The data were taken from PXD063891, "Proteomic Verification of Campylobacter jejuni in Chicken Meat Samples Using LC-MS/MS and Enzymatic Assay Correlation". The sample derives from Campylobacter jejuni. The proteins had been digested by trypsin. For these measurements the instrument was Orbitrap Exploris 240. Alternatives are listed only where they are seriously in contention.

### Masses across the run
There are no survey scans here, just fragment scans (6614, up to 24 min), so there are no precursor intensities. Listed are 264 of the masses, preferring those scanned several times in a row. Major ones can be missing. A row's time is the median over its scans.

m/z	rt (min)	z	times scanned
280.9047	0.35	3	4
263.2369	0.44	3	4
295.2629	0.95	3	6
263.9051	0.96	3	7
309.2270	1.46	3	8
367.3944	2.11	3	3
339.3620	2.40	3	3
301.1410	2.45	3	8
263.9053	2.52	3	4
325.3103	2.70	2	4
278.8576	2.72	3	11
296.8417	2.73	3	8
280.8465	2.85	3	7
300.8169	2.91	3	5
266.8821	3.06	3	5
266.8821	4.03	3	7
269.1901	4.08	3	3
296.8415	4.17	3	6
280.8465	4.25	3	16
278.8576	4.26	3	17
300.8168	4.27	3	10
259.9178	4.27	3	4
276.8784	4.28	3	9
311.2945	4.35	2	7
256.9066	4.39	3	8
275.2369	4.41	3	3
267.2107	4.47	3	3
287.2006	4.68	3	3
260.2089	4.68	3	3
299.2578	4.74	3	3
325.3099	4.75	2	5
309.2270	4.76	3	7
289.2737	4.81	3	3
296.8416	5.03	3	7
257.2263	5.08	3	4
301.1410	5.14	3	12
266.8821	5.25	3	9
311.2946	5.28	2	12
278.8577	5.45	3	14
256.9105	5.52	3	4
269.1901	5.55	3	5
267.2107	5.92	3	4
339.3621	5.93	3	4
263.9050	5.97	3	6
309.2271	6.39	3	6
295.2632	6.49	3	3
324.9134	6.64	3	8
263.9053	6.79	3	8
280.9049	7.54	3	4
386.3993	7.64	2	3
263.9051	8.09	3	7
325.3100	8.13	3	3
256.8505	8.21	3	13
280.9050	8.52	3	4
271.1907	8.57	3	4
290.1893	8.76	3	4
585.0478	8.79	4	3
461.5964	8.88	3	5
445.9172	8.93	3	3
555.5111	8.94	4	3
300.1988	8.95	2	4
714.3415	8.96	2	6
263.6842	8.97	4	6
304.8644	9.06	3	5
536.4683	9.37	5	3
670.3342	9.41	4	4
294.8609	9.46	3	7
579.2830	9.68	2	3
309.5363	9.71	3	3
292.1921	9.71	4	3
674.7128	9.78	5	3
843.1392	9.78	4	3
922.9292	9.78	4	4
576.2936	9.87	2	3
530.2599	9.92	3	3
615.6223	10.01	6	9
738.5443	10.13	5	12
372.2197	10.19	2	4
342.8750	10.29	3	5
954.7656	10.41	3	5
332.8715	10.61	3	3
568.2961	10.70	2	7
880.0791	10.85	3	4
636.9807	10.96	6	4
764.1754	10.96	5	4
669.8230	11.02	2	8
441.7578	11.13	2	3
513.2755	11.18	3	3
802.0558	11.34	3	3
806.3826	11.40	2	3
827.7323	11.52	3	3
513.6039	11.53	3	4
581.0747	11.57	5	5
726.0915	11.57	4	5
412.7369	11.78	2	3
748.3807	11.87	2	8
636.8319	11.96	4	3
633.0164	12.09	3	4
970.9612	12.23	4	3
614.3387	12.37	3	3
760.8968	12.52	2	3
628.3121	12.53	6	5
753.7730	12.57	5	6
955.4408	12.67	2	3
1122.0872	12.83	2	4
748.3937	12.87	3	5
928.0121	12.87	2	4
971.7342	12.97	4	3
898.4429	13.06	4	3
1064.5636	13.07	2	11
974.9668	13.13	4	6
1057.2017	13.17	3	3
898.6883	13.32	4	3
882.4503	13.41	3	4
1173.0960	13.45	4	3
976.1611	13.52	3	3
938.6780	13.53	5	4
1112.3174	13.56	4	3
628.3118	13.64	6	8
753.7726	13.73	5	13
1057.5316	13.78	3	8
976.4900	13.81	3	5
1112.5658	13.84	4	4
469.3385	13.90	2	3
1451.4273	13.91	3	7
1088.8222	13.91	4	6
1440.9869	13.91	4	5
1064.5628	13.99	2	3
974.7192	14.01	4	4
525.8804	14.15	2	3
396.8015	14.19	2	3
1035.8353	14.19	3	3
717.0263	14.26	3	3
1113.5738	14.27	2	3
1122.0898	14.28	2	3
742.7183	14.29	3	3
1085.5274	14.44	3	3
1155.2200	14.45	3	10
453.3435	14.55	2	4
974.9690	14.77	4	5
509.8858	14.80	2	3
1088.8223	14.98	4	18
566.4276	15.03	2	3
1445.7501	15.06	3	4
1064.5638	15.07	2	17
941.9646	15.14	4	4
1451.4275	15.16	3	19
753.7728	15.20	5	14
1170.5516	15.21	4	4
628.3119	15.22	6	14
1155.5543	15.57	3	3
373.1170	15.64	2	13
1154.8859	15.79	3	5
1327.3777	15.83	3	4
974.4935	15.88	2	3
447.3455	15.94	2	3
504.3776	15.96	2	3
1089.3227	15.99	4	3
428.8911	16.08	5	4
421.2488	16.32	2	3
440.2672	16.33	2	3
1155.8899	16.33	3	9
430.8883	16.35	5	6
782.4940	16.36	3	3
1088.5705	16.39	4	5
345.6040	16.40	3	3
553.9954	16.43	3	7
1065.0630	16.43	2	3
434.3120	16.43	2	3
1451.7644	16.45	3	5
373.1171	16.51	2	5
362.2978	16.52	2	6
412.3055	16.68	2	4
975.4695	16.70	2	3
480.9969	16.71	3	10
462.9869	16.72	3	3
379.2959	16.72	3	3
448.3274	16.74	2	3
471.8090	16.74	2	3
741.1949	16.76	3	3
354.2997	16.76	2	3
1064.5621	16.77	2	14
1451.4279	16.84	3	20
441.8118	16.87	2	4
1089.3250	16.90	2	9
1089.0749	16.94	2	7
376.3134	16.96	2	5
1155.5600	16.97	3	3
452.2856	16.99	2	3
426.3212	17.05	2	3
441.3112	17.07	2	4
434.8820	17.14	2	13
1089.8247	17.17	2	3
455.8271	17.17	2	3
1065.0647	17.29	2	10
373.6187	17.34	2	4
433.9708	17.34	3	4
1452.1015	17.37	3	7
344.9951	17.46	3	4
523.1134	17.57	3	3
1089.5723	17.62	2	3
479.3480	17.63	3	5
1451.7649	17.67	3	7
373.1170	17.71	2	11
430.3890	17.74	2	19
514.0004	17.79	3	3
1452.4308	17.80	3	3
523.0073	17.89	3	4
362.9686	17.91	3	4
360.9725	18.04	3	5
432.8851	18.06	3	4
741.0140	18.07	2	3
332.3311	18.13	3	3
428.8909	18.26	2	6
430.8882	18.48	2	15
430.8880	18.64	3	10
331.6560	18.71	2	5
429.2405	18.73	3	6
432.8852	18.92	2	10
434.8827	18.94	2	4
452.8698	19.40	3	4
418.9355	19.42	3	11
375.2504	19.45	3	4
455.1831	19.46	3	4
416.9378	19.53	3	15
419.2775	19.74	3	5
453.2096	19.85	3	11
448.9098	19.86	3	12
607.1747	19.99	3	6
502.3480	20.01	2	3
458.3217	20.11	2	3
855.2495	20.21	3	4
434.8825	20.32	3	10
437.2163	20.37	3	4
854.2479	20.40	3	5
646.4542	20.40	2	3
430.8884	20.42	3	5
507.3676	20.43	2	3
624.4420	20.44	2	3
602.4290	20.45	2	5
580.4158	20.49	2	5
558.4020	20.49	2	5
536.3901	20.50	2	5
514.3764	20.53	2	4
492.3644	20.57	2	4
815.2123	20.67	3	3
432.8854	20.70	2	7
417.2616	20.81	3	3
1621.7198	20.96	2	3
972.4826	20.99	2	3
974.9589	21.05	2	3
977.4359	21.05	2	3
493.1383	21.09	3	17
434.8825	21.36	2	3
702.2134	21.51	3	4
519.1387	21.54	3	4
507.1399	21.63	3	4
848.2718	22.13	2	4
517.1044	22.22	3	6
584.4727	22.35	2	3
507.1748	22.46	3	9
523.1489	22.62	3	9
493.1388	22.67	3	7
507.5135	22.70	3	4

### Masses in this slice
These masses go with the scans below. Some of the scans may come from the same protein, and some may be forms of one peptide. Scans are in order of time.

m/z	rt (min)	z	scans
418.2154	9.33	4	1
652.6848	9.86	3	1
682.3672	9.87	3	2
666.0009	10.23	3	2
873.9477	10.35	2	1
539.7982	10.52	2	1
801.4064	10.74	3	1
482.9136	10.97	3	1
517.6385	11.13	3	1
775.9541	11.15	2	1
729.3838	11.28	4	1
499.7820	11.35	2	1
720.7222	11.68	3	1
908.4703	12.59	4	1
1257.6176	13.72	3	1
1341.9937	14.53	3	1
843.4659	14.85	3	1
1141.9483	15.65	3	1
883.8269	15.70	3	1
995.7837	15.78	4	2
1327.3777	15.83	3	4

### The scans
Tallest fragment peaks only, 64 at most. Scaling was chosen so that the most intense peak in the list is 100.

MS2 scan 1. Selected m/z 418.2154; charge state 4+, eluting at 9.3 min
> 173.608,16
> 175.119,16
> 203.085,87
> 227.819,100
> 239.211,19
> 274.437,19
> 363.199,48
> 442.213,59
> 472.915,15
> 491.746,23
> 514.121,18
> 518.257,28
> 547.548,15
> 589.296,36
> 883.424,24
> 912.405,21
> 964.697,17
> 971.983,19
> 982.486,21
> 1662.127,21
What it could be:
* AGEHGRGFAVVADEVR [probable]
Source protein: Methyl-accepting chemotaxis protein (DQX79_06615, A0A5T1SJV1)
Peak assignments:
mz,ion
175.119,y_1
442.213,b_9^2
491.746,b_10^2
518.257,y_4
589.296,y_5
883.424,b_9
982.486,b_10

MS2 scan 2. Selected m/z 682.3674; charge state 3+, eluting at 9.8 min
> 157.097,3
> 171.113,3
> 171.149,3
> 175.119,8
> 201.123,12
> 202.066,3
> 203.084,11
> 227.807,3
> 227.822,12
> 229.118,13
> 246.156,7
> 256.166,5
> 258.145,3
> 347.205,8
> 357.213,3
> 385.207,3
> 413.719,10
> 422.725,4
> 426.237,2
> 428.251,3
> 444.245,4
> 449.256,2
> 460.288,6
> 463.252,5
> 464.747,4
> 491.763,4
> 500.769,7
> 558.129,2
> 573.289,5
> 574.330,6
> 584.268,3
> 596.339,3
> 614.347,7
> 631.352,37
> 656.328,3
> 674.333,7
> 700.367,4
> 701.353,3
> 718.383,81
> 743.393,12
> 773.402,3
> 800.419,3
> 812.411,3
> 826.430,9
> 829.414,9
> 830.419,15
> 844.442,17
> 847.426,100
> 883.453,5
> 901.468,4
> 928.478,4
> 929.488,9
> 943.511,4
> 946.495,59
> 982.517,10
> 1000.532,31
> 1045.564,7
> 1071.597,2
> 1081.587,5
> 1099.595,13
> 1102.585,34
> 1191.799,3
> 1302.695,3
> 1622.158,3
What it could be:
* AVKESVETVGVVESGNLTAR [secure]
Source protein: Methyl-accepting chemotaxis protein (DQX79_06615, A0A5T1SJV1)
Peak assignments:
mz,ion
157.097,int(VG)
171.113,b_2
175.119,y_1
201.123,int(TV)
229.118,int(VE)
246.156,y_2
256.166,int(VGV)
258.145,b_5^2
347.205,y_3
357.213,int(VKE)
385.207,int(GVVE)
413.719,b_8-18^2
422.725,b_8^2
428.251,b_4
444.245,int(VKES)
460.288,y_4
463.252,b_9-18^2
464.747,y_9-18^2
491.763,b_10-18^2
500.769,b_10^2
574.330,y_5
596.339,b_6-18
614.347,b_6
631.352,y_6
700.367,y_7-18
701.353,y_7-17
718.383,y_7
743.393,b_7
800.419,y_16-18^2
826.430,b_8-18
829.414,y_8-18
844.442,b_8
847.426,y_8
928.478,y_9-18
929.488,y_18-17^2
943.511,b_9
946.495,y_9
982.517,b_10-18
1000.532,b_10
1045.564,y_10
1081.587,b_11-18
1099.595,b_11
1102.585,y_11
1302.695,y_13

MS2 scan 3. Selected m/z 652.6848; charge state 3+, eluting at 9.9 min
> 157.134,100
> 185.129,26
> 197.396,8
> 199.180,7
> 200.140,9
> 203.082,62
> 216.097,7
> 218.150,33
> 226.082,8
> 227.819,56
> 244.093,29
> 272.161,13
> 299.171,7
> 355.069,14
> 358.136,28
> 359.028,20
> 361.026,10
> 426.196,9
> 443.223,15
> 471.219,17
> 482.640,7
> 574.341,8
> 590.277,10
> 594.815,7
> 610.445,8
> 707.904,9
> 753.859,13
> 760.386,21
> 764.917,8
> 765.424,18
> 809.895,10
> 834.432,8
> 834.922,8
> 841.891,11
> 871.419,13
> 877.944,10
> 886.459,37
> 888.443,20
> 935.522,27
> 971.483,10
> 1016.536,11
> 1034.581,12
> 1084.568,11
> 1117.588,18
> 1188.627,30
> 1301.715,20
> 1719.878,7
What it could be:
* AINENILATKQGLEQDAK [secure]
Source protein: Methyl-accepting chemotaxis protein (DQX79_06615, A0A5T1SJV1)
Peak assignments:
mz,ion
157.134,a_2
185.129,b_2
200.140,y_2-18
216.097,int(NE-28)
218.150,y_2
226.082,int(NE-18)
244.093,int(NE)
299.171,b_3
358.136,int(NEN)
443.223,y_4-18
471.219,int(INEN)
590.277,y_5
594.815,y_11^2
707.904,y_13^2
760.386,y_7
764.917,y_14^2
871.419,y_8-17
877.944,y_16-17^2
886.459,y_16^2
888.443,y_8
1016.536,y_9
1117.588,y_10
1188.627,y_11
1301.715,y_12

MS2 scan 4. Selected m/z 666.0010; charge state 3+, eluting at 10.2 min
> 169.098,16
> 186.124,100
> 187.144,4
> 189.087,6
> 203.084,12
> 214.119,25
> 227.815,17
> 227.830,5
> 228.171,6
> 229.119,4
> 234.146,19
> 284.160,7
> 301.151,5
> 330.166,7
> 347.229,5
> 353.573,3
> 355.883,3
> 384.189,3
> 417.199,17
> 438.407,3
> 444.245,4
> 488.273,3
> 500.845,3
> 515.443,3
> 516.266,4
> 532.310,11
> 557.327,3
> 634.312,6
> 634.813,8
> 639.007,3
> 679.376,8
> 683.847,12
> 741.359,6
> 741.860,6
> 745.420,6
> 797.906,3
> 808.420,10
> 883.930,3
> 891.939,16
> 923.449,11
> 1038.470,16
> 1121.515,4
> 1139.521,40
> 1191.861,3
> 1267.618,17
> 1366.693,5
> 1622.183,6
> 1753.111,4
What it could be:
* DVSTIDVKTNDEFGQISK [favoured]
Source protein: histidine kinase (F2N15_02365, A0A690KET2), if the peptide is right
Peak assignments:
mz,ion
234.146,y_2
347.229,y_3
488.273,a_5
516.266,b_5
532.310,y_5
679.376,y_6
808.420,y_7
923.449,y_8
1121.515,y_10-17

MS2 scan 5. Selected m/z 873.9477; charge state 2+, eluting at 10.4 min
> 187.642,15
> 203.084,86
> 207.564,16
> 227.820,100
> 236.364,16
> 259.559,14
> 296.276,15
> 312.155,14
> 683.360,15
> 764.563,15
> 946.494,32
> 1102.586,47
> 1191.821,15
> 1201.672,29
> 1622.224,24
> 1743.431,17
What it could be:
* ESVETVGVVESGNLTAR [uncertain]
Source protein: Methyl-accepting chemotaxis protein (DQX79_06615, A0A5T1SJV1), if the peptide is right
Peak assignments:
mz,ion
946.494,y_9
1102.586,y_11
1201.672,y_12

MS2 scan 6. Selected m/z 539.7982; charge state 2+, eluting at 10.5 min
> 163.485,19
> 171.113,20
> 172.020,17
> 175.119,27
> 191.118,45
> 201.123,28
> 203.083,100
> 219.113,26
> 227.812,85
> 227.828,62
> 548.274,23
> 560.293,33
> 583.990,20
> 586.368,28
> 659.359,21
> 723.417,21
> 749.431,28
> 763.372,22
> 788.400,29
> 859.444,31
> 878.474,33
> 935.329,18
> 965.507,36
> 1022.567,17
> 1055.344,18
What it could be:
* ISEYGLQLR [probable]
Source protein: Small ribosomal subunit protein uS4 (rpsD, A0A3H9R869)
Peak assignments:
mz,ion
175.119,y_1
201.123,b_2
586.368,y_5
749.431,y_6
878.474,y_7
965.507,y_8

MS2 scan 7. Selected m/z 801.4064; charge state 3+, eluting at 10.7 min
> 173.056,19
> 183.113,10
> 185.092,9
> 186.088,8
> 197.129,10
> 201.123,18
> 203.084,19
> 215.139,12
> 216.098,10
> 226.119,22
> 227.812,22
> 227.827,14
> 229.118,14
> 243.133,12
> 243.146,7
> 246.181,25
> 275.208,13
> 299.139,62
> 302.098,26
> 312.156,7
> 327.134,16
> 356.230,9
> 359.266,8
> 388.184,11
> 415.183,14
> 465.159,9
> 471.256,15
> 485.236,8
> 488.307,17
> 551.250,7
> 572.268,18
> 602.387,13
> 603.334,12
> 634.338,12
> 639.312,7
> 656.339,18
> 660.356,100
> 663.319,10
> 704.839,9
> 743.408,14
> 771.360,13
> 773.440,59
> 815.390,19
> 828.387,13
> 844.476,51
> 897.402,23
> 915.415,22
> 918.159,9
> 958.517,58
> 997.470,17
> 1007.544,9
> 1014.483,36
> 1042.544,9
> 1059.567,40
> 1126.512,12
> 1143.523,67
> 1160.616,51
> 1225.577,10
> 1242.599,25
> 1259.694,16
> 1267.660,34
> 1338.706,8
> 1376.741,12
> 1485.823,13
What it could be:
* NKLDNAN[+0.9840]GSVEVTTNALGDEIVK [secure]
Source protein: a variant or close relative of Methyl-accepting chemotaxis protein (DQX79_06615, A0A5T1SJV1)
Peak assignments:
mz,ion
173.056,int(N[+0.9840]G)
183.113,int(VT-18)
186.088,int(NA)
201.123,int(VT)
215.139,int(EI-28)
216.098,int(TN)
226.119,b_2-17
229.118,int(LD)
243.133,int(EI)
243.146,b_2
246.181,y_2
302.098,int(GDE)
356.230,b_3
359.266,y_3
388.184,int(TTNA)
415.183,int(LGDE)
471.256,b_4
488.307,y_4
572.268,b_11^2
603.334,y_5
639.312,b_6-17
656.339,b_6
660.356,y_6
663.319,b_13-18^2
771.360,b_7
773.440,y_7
815.390,b_16^2
828.387,b_8
844.476,y_8
897.402,b_9-18
915.415,b_9
958.517,y_9
1014.483,b_10
1042.544,y_10-17
1059.567,y_10
1126.512,b_11-17
1143.523,b_11
1160.616,y_11
1225.577,b_12-17
1242.599,b_12
1259.694,y_12

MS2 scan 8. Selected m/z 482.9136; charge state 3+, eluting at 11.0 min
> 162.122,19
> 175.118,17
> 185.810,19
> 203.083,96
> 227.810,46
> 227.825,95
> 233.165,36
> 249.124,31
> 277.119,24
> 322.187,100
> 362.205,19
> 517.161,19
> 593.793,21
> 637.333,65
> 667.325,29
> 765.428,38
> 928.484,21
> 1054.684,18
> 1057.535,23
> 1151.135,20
What it could be:
* IFEEYKSLDFR [secure]
Source protein: Methyl-accepting chemotaxis protein (DQX79_06615, A0A5T1SJV1)
Peak assignments:
mz,ion
175.118,y_1
233.165,a_2
249.124,int(FE-28)
277.119,int(FE)
322.187,y_2
362.205,a_3
593.793,y_9^2
637.333,y_5
667.325,y_10^2
765.428,y_6
928.484,y_7
1057.535,y_8

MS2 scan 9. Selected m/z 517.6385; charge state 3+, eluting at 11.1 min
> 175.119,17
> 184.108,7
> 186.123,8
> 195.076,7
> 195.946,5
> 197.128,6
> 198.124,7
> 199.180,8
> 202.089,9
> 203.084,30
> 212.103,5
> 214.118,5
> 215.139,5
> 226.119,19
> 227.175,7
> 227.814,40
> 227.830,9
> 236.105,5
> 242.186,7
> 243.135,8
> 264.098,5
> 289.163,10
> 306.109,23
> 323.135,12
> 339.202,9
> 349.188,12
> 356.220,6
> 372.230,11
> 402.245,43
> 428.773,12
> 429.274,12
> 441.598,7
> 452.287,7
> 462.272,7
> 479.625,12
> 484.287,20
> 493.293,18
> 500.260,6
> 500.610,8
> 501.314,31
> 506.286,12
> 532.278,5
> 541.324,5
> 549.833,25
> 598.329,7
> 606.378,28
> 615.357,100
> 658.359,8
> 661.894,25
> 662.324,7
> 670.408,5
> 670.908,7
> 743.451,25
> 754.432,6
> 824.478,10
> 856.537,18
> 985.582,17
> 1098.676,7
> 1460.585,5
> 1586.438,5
What it could be:
* NPQLIELKNVLNR [secure]
Source protein: a variant or close relative of Methyl-accepting chemotaxis protein (DQX79_06615, A0A5T1SJV1)
Peak assignments:
mz,ion
175.119,y_1
184.108,a_2
186.123,int(NV-28)
195.076,b_2-17
198.124,int(PQ-28)
199.180,int(LI-28)
212.103,b_2
214.118,int(NV)
215.139,int(IE-28)
226.119,int(PQ)
227.175,int(LI)
242.186,int(LK)
243.135,int(IE)
289.163,y_2
323.135,b_3-17
339.202,int(PQL)
356.220,int(LIE)
372.230,y_6^2
402.245,y_3
428.773,y_7^2
429.274,y_7^2 iso1
452.287,int(PQLI)
479.625,y_12^3
484.287,y_4-17
493.293,y_8^2
501.314,y_4
541.324,y_9-17^2
549.833,y_9^2
598.329,y_5-17
606.378,y_10^2
615.357,y_5
661.894,y_11-17^2
670.408,y_11^2
670.908,y_11^2 iso1
743.451,y_6
856.537,y_7
985.582,y_8
1098.676,y_9

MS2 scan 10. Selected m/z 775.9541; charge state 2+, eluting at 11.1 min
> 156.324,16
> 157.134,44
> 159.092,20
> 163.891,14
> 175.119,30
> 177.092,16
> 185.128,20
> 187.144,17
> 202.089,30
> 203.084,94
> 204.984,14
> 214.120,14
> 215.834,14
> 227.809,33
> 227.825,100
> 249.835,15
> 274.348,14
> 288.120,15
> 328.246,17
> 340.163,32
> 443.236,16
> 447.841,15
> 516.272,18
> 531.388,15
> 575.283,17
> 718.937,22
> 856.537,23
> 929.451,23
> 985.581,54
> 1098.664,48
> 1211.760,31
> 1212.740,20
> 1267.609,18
Same neutral mass as scan 9, at another charge and at about the same time. Recurring here: scan 9's y_1, y_7, y_8 and y_9.
What it could be:
* NPQLIELKNVLNR [secure]
Source protein: a variant or close relative of Methyl-accepting chemotaxis protein (DQX79_06615, A0A5T1SJV1)
Peak assignments:
mz,ion
175.119,y_1
340.163,b_3
718.937,y_12^2
856.537,y_7
985.581,y_8
1098.664,y_9
1211.760,y_10

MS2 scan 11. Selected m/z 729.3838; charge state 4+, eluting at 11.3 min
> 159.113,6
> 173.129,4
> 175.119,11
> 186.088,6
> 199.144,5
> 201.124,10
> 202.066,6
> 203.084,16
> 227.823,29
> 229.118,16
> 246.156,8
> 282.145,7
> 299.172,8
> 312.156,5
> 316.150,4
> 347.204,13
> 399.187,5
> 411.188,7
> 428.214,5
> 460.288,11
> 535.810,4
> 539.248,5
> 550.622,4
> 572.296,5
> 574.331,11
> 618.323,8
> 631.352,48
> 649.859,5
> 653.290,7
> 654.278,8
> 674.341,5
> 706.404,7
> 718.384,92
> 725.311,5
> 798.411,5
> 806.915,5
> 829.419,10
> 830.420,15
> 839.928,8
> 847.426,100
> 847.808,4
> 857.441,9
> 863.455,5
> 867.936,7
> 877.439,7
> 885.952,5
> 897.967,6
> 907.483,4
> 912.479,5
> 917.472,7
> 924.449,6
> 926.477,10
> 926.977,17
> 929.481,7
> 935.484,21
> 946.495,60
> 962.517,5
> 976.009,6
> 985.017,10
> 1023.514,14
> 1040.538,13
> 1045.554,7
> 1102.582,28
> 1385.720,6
Compared with scan 2, the neutral mass is about 869.43 Da heavier. Shared peaks include that scan's y_3, y_4, y_5, y_6, y_7, y_8, y_9 and y_11. Moved by the same mass, divided by the ion's charge: that scan's b_2 to 1040.538 (b_10 here), b_8^2 to 857.441 (b_16^2 here), b_10^2 to 935.484 (b_18^2 here).
What it could be:
* QGLEQDAKAVKESVETVGVVESGNLTAR [secure]
Source protein: Methyl-accepting chemotaxis protein (DQX79_06615, A0A5T1SJV1)
Peak assignments:
mz,ion
173.129,int(TV-28)
175.119,y_1
186.088,b_2
199.144,int(VV)
201.124,int(TV)
229.118,int(VE)
246.156,y_2
282.145,b_3-17
299.172,b_3
316.150,int(ESV)
347.204,y_3
411.188,b_4-17
428.214,b_4
460.288,y_4
539.248,b_5-17
574.331,y_5
631.352,y_6
653.290,b_6-18
654.278,b_6-17
718.384,y_7
725.311,b_7-17
806.915,b_15^2
829.419,y_8-18
847.426,y_8
857.441,b_16^2
897.967,b_17-18^2
924.449,b_9-17
926.477,b_18-18^2
926.977,b_18-17^2
935.484,b_18^2
946.495,y_9
976.009,b_19-18^2
985.017,b_19^2
1023.514,b_10-17
1040.538,b_10
1102.582,y_11

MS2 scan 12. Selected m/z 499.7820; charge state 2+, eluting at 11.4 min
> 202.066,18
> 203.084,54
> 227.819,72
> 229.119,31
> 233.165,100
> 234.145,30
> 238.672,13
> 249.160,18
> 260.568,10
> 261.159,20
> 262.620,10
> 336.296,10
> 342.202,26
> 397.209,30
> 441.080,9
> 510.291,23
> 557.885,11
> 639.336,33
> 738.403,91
What it could be:
* FIVELYSK [probable]
Source protein: Small ribosomal subunit protein uS4 (rpsD, A0A3H9R869)
Peak assignments:
mz,ion
229.119,int(VE)
233.165,a_2
234.145,y_2
261.159,b_2
342.202,int(IVE)
397.209,y_3
510.291,y_4
639.336,y_5
738.403,y_6

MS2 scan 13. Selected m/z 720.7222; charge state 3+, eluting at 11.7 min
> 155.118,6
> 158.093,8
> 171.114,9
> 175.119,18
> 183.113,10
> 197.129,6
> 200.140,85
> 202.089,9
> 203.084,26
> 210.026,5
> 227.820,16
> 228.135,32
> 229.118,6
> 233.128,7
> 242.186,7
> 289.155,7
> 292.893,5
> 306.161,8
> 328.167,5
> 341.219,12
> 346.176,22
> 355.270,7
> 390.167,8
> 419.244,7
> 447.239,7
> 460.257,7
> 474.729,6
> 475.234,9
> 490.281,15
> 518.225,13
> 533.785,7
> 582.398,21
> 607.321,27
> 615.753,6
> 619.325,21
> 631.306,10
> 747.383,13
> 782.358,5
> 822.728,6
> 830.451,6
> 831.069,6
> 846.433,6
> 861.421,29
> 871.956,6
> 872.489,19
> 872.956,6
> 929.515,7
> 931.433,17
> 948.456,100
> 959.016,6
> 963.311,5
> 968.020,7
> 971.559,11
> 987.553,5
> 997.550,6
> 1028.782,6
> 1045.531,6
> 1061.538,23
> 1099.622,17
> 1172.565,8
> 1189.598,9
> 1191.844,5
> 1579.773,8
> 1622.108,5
What it could be:
* NILKLPYEQISNQEALMR [secure]
Source protein: histidine kinase (F2N15_02365, A0A690KET2)
Peak assignments:
mz,ion
158.093,y_1-17
175.119,y_1
200.140,a_2
228.135,b_2
242.186,int(LK)
306.161,y_2
341.219,b_3
355.270,int(ILK)
390.167,int(PYE)
419.244,y_3
474.729,y_8^2
490.281,y_4
518.225,int(PYEQ)
582.398,b_5
607.321,y_15^3
619.325,y_5
631.306,int(PYEQI)
747.383,y_6
846.433,y_14^2
861.421,y_7
931.433,y_8-17
948.456,y_8
971.559,b_8
1061.538,y_9
1099.622,b_9
1172.565,y_10-17
1189.598,y_10

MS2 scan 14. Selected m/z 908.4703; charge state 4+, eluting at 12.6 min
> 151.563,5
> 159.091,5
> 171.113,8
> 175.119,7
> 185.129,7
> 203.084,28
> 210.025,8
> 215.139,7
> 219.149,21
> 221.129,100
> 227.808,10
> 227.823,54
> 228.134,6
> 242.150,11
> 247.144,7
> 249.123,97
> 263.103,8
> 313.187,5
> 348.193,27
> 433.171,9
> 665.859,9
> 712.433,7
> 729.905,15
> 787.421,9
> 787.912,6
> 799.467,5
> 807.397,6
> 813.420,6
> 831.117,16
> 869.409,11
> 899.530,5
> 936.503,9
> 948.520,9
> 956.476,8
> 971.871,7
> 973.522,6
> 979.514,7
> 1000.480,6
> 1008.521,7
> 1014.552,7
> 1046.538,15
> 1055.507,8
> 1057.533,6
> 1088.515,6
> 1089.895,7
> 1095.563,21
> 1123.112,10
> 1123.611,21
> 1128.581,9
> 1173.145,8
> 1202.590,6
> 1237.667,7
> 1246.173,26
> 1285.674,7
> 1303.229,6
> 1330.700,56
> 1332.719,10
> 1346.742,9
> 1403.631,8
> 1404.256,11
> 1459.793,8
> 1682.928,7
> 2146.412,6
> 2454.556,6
What it could be:
* TFVFDSENSIFVSTDKELLKPGYDVSPVANIAK [probable]
Source protein: a variant or close relative of histidine kinase (F2N15_02365, A0A690KET2)
Peak assignments:
mz,ion
171.113,int(VA)
185.129,int(IA)
219.149,int(FV-28)
221.129,a_2
228.134,int(NI)
247.144,int(FV)
249.123,b_2
263.103,int(FD)
348.193,b_3
433.171,int(PGYD)
665.859,y_13^2
712.433,y_7
729.905,y_14^2
799.467,y_8
831.117,y_23^3
1123.112,y_21^2
1123.611,y_21^2 iso1
1237.667,y_23-17^2
1246.173,y_23^2
1330.700,y_13

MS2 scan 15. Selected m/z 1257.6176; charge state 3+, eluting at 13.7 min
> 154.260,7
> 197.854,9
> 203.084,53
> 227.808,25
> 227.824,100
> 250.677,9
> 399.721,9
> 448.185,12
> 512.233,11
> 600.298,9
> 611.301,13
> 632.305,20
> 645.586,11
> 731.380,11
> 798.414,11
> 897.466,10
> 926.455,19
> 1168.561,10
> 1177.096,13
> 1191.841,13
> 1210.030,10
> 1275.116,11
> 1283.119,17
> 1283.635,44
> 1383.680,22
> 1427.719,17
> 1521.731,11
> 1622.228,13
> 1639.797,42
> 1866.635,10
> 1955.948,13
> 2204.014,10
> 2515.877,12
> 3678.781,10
What it could be:
* DAGGFLAVYIAQPDGELVVTDPDSDEKGLNFGIYGK [uncertain]
Source protein: histidine kinase (F2N15_02365, A0A690KET2), if the peptide is right
Peak assignments:
mz,ion
448.185,b_5
512.233,int(PDGEL)
611.301,int(PDGELV)
632.305,b_7
731.380,b_8
798.414,y_7
1168.561,y_22-17^2
1177.096,y_22^2
1283.119,y_24^2
1427.719,y_13
1639.797,y_15

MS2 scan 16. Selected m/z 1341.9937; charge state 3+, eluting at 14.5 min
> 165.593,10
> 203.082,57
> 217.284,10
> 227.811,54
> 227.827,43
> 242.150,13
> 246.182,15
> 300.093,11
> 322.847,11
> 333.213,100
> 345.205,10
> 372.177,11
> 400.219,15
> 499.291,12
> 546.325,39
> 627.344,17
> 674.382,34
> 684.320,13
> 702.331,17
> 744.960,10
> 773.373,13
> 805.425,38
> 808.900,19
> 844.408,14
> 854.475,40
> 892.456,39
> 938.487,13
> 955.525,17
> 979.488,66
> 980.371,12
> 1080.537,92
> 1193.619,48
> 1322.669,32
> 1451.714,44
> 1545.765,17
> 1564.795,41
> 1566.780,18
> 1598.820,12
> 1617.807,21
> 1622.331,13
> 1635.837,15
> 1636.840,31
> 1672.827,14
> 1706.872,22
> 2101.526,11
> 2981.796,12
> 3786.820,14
What it could be:
* LQSAVQNLTSSSNSQAASLEETAAALEEITSSMQNVSVK [secure]
Source protein: a variant or close relative of Methyl-accepting chemotaxis protein (DQX79_06615, A0A5T1SJV1)
Peak assignments:
mz,ion
242.150,b_2
246.182,y_2
333.213,y_3
372.177,int(LEE)
400.219,b_4
499.291,b_5
546.325,y_5
627.344,b_6
674.382,y_6
805.425,y_7
854.475,b_8
892.456,y_8
938.487,b_9-17
955.525,b_9
979.488,y_9
1080.537,y_10
1193.619,y_11
1322.669,y_12
1451.714,y_13
1545.765,b_15
1564.795,y_14
1617.807,y_15-18
1635.837,y_15
1706.872,y_16

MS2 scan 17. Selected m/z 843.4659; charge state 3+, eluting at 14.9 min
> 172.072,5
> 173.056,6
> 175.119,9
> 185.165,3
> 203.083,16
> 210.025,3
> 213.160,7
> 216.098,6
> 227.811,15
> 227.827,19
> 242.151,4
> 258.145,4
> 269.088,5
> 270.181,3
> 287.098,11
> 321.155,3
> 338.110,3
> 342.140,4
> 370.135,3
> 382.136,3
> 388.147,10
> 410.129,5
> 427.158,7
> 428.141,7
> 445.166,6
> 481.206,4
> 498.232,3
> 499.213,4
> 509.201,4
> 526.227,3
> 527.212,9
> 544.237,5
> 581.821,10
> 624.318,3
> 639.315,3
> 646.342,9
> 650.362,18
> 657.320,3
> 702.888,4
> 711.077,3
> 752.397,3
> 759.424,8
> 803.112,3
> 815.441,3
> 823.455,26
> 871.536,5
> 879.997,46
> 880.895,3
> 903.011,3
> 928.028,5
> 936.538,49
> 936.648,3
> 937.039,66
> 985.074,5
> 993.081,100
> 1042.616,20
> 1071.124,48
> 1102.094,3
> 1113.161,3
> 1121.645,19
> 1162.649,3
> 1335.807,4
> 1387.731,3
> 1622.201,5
What it could be:
* DGNTGVLLIQLLEQRLDNVVYR [secure]
Source protein: Small ribosomal subunit protein uS4 (rpsD, A0A3H9R869)
Peak assignments:
mz,ion
172.072,int(GN)
173.056,b_2
175.119,y_1
185.165,int(VL-28)
213.160,int(VL)
216.098,int(NT)
242.151,int(IQ)
258.145,int(TGV)
269.088,b_3-18
270.181,int(GVL)
287.098,b_3
321.155,y_2-17
370.135,b_4-18
388.147,b_4
427.158,b_5-18
428.141,b_5-17
445.166,b_5
526.227,b_6-18
527.212,b_6-17
544.237,b_6
581.821,y_9^2
639.315,b_7-18
646.342,y_10^2
650.362,y_5
657.320,b_7
702.888,y_11^2
752.397,b_8-18
759.424,y_12^2
823.455,y_13^2
879.997,y_14^2
928.028,y_15-17^2
936.538,y_15^2
937.039,y_15^2 iso1
993.081,y_16^2
1042.616,y_17^2
1071.124,y_18^2
1121.645,y_19^2
1387.731,y_11-17

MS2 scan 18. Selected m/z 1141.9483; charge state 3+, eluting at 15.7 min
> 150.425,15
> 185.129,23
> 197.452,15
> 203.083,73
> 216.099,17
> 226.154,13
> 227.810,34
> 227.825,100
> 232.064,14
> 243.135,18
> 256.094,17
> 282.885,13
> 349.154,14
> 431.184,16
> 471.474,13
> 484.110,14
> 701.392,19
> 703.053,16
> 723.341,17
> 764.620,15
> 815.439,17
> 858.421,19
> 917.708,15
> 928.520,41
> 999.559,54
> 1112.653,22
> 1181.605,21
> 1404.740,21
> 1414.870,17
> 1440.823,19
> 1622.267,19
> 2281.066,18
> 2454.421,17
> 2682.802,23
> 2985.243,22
What it could be:
* SVDEITNVINLIKDVSDQTNLLALNAAIEAAR [probable]
Source protein: a variant or close relative of Methyl-accepting chemotaxis protein (DQX79_06615, A0A5T1SJV1)
Peak assignments:
mz,ion
431.184,b_4
701.392,y_7
815.439,y_8
858.421,b_8
928.520,y_9
999.559,y_10
1112.653,y_11
1181.605,b_11-17
1440.823,y_14

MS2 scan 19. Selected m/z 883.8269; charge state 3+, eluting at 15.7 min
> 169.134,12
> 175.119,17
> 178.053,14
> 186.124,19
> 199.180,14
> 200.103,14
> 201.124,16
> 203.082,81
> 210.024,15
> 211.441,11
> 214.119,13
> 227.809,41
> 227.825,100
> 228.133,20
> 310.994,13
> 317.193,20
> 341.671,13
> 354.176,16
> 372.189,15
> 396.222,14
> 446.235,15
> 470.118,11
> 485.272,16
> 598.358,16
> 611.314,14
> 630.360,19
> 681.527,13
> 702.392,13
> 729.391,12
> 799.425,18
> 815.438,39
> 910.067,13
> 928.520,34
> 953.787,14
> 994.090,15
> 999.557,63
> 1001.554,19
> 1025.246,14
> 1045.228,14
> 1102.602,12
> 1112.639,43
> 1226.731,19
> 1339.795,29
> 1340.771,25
What it could be:
* NVTGIIGDIADQINLLALNAAIEAAR [secure]
Source protein: Methyl-accepting chemotaxis protein (DQX79_06615, A0A5T1SJV1)
Peak assignments:
mz,ion
175.119,y_1
186.124,a_2
214.119,b_2
317.193,y_3
354.176,b_4-18
372.189,b_4
446.235,y_4
485.272,b_5
598.358,b_6
630.360,y_6
815.438,y_8
928.520,y_9
999.557,y_10
1112.639,y_11

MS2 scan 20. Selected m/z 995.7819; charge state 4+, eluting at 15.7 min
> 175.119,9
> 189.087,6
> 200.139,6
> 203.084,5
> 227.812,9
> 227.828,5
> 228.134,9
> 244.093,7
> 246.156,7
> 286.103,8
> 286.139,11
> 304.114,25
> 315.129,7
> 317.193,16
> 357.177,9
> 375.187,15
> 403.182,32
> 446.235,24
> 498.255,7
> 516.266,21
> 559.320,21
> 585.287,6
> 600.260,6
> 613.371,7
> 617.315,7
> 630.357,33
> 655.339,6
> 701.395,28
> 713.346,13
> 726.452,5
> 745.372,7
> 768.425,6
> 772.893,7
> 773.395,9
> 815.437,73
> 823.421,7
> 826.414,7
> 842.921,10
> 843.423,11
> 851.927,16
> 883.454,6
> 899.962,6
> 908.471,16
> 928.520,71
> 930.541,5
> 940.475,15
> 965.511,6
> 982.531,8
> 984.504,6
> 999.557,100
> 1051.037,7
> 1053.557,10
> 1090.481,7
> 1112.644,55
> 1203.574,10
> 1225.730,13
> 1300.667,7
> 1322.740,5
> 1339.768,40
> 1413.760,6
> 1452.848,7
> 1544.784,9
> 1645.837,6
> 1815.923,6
Relative to scan 19, the neutral mass is about 1330.64 Da heavier. Recurring here: scan 19's y_1, y_3, y_4, y_6, y_8, y_9, y_10 and y_11. Moved by the same mass: scan 19's b_2 to 1544.784 (b_14 here), b_5 to 1815.923 (b_17 here).
What it could be:
* TSDVITQSEEIKNVTGIIGDIADQINLLALNAAIEAAR [secure]
Source protein: Methyl-accepting chemotaxis protein (DQX79_06615, A0A5T1SJV1)
Peak assignments:
mz,ion
175.119,y_1
189.087,b_2
200.139,int(IN-28)
228.134,int(IN)
244.093,int(DQ)
246.156,y_2
286.103,b_3-18
286.139,int(IGD)
304.114,b_3
315.129,int(ADQ)
317.193,y_3
357.177,int(DQI)
375.187,a_4
403.182,b_4
446.235,y_4
498.255,b_5-18
516.266,b_5
559.320,y_5
613.371,y_12^2
617.315,b_6
630.357,y_6
701.395,y_7
745.372,b_7
772.893,b_14^2
773.395,b_14^2 iso1
815.437,y_8
823.421,b_15^2
842.921,b_16-18^2
843.423,b_16-18^2 iso1
851.927,b_16^2
899.962,b_17-17^2
908.471,b_17^2
928.520,y_9
982.531,y_10-17
999.557,y_10
1051.037,b_20^2
1090.481,b_10
1112.644,y_11
1203.574,b_11
1225.730,y_12
1322.740,y_13-17
1339.768,y_13
1452.848,y_14
1544.784,b_14
1645.837,b_15
1815.923,b_17

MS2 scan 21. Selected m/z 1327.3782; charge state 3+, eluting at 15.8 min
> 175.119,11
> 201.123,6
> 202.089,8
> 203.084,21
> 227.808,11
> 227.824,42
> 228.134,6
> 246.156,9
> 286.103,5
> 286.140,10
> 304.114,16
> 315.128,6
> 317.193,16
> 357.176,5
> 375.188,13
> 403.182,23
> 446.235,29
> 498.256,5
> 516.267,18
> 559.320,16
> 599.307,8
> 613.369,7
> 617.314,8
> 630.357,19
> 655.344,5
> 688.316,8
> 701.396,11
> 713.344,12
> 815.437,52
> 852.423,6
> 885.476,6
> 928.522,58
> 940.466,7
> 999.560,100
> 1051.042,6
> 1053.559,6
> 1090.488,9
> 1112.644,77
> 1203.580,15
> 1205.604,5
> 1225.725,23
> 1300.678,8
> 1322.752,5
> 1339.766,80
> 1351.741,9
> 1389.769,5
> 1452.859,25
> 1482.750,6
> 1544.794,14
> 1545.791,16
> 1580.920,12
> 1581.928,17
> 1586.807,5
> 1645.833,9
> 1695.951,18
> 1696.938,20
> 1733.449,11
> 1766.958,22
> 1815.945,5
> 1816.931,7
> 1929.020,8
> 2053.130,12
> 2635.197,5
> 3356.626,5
Same neutral mass as scan 20, at another charge and at about the same time. Shared peaks include that scan's y_8, y_9, y_10, y_11, y_12, y_12^2, y_13 and y_14.
What it could be:
* TSDVITQSEEIKNVTGIIGDIADQINLLALNAAIEAAR [secure]
Source protein: Methyl-accepting chemotaxis protein (DQX79_06615, A0A5T1SJV1)
Peak assignments:
mz,ion
175.119,y_1
201.123,int(VT)
228.134,int(IN)
246.156,y_2
286.103,b_3-18
286.140,int(IGD)
304.114,b_3
315.128,int(ADQ)
317.193,y_3
357.176,int(DQI)
375.188,a_4
403.182,b_4
446.235,y_4
498.256,b_5-18
516.267,b_5
559.320,y_5
599.307,b_6-18
613.369,y_12^2
617.314,b_6
630.357,y_6
701.396,y_7
815.437,y_8
928.522,y_9
999.560,y_10
1051.042,b_20^2
1090.488,b_10
1112.644,y_11
1203.580,b_11
1225.725,y_12
1322.752,y_13-17
1339.766,y_13
1452.859,y_14
1544.794,b_14
1545.791,b_14 iso1
1580.920,y_15
1581.928,y_15 iso1
1645.833,b_15
1695.951,y_16
1766.958,y_17
1815.945,b_17
1929.020,b_18

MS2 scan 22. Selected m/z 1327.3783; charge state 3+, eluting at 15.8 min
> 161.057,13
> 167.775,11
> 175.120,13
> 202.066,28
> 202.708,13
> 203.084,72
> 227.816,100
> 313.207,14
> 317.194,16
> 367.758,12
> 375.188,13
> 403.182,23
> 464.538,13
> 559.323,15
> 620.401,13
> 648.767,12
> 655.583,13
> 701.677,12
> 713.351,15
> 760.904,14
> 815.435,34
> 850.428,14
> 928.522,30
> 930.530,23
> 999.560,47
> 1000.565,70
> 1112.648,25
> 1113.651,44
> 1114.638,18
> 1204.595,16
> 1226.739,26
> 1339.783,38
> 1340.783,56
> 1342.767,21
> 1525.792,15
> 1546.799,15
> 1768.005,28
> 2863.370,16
Same precursor as scan 21 and at about the same time. Recurring here: scan 21's y_1, y_3, y_5, y_8, y_9, y_10, y_11 and y_13.
What it could be:
* TSDVITQSEEIKNVTGIIGDIADQINLLALNAAIEAAR [uncertain]
Source protein: Methyl-accepting chemotaxis protein (DQX79_06615, A0A5T1SJV1), if the peptide is right
Peak assignments:
mz,ion
175.120,y_1
317.194,y_3
375.188,a_4
403.182,b_4
559.323,y_5
815.435,y_8
928.522,y_9
999.560,y_10
1112.648,y_11
1339.783,y_13
1340.783,y_13 iso1

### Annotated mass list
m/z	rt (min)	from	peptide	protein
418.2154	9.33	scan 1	AGEHGRGFAVVADEVR	Methyl-accepting chemotaxis protein (A0A5T1SJV1)
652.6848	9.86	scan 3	AINENILATKQGLEQDAK	Methyl-accepting chemotaxis protein (A0A5T1SJV1)
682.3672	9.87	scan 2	AVKESVETVGVVESGNLTAR	Methyl-accepting chemotaxis protein (A0A5T1SJV1)
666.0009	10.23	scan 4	DVSTIDVKTNDEFGQISK (uncertain)	histidine kinase (A0A690KET2), if the peptide is right
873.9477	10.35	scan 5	ESVETVGVVESGNLTAR (uncertain)	Methyl-accepting chemotaxis protein (A0A5T1SJV1), if the peptide is right
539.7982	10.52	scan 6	ISEYGLQLR	rpsD
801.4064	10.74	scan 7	NKLDNAN[+0.9840]GSVEVTTNALGDEIVK	a variant or close relative of Methyl-accepting chemotaxis protein (A0A5T1SJV1)
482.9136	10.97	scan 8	IFEEYKSLDFR	Methyl-accepting chemotaxis protein (A0A5T1SJV1)
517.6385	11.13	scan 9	NPQLIELKNVLNR	a variant or close relative of Methyl-accepting chemotaxis protein (A0A5T1SJV1)
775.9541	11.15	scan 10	NPQLIELKNVLNR	a variant or close relative of Methyl-accepting chemotaxis protein (A0A5T1SJV1)
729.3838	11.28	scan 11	QGLEQDAKAVKESVETVGVVESGNLTAR	Methyl-accepting chemotaxis protein (A0A5T1SJV1)
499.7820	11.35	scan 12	FIVELYSK	rpsD
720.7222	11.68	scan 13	NILKLPYEQISNQEALMR	histidine kinase (A0A690KET2)
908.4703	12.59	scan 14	TFVFDSENSIFVSTDKELLKPGYDVSPVANIAK	a variant or close relative of histidine kinase (A0A690KET2)
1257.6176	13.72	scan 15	DAGGFLAVYIAQPDGELVVTDPDSDEKGLNFGIYGK (uncertain)	histidine kinase (A0A690KET2), if the peptide is right
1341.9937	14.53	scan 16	LQSAVQNLTSSSNSQAASLEETAAALEEITSSMQNVSVK	a variant or close relative of Methyl-accepting chemotaxis protein (A0A5T1SJV1)
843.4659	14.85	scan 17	DGNTGVLLIQLLEQRLDNVVYR	rpsD
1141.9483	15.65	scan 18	SVDEITNVINLIKDVSDQTNLLALNAAIEAAR	a variant or close relative of Methyl-accepting chemotaxis protein (A0A5T1SJV1)
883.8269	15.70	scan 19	NVTGIIGDIADQINLLALNAAIEAAR	Methyl-accepting chemotaxis protein (A0A5T1SJV1)
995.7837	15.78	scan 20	TSDVITQSEEIKNVTGIIGDIADQINLLALNAAIEAAR	Methyl-accepting chemotaxis protein (A0A5T1SJV1)
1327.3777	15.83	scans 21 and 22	TSDVITQSEEIKNVTGIIGDIADQINLLALNAAIEAAR	Methyl-accepting chemotaxis protein (A0A5T1SJV1)

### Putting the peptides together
- Scans 1, 2, 3, 7, 8, 9, 10, 11, 16, 18, 19, 20 and 21: 11 peptides of Methyl-accepting chemotaxis protein (DQX79_06615, A0A5T1SJV1) or of its close relatives. Scans 5 and 22 may belong here too.
- Scans 6, 12 and 17: 3 peptides of Small ribosomal subunit protein uS4 (rpsD, A0A3H9R869). These scans cover residues 50-58, 85-106 and 201-208 of its 208 residues.
- Scans 13 and 14: 2 peptides of histidine kinase (F2N15_02365, A0A690KET2) or of its close relatives. Scans 4 and 15 may belong here too.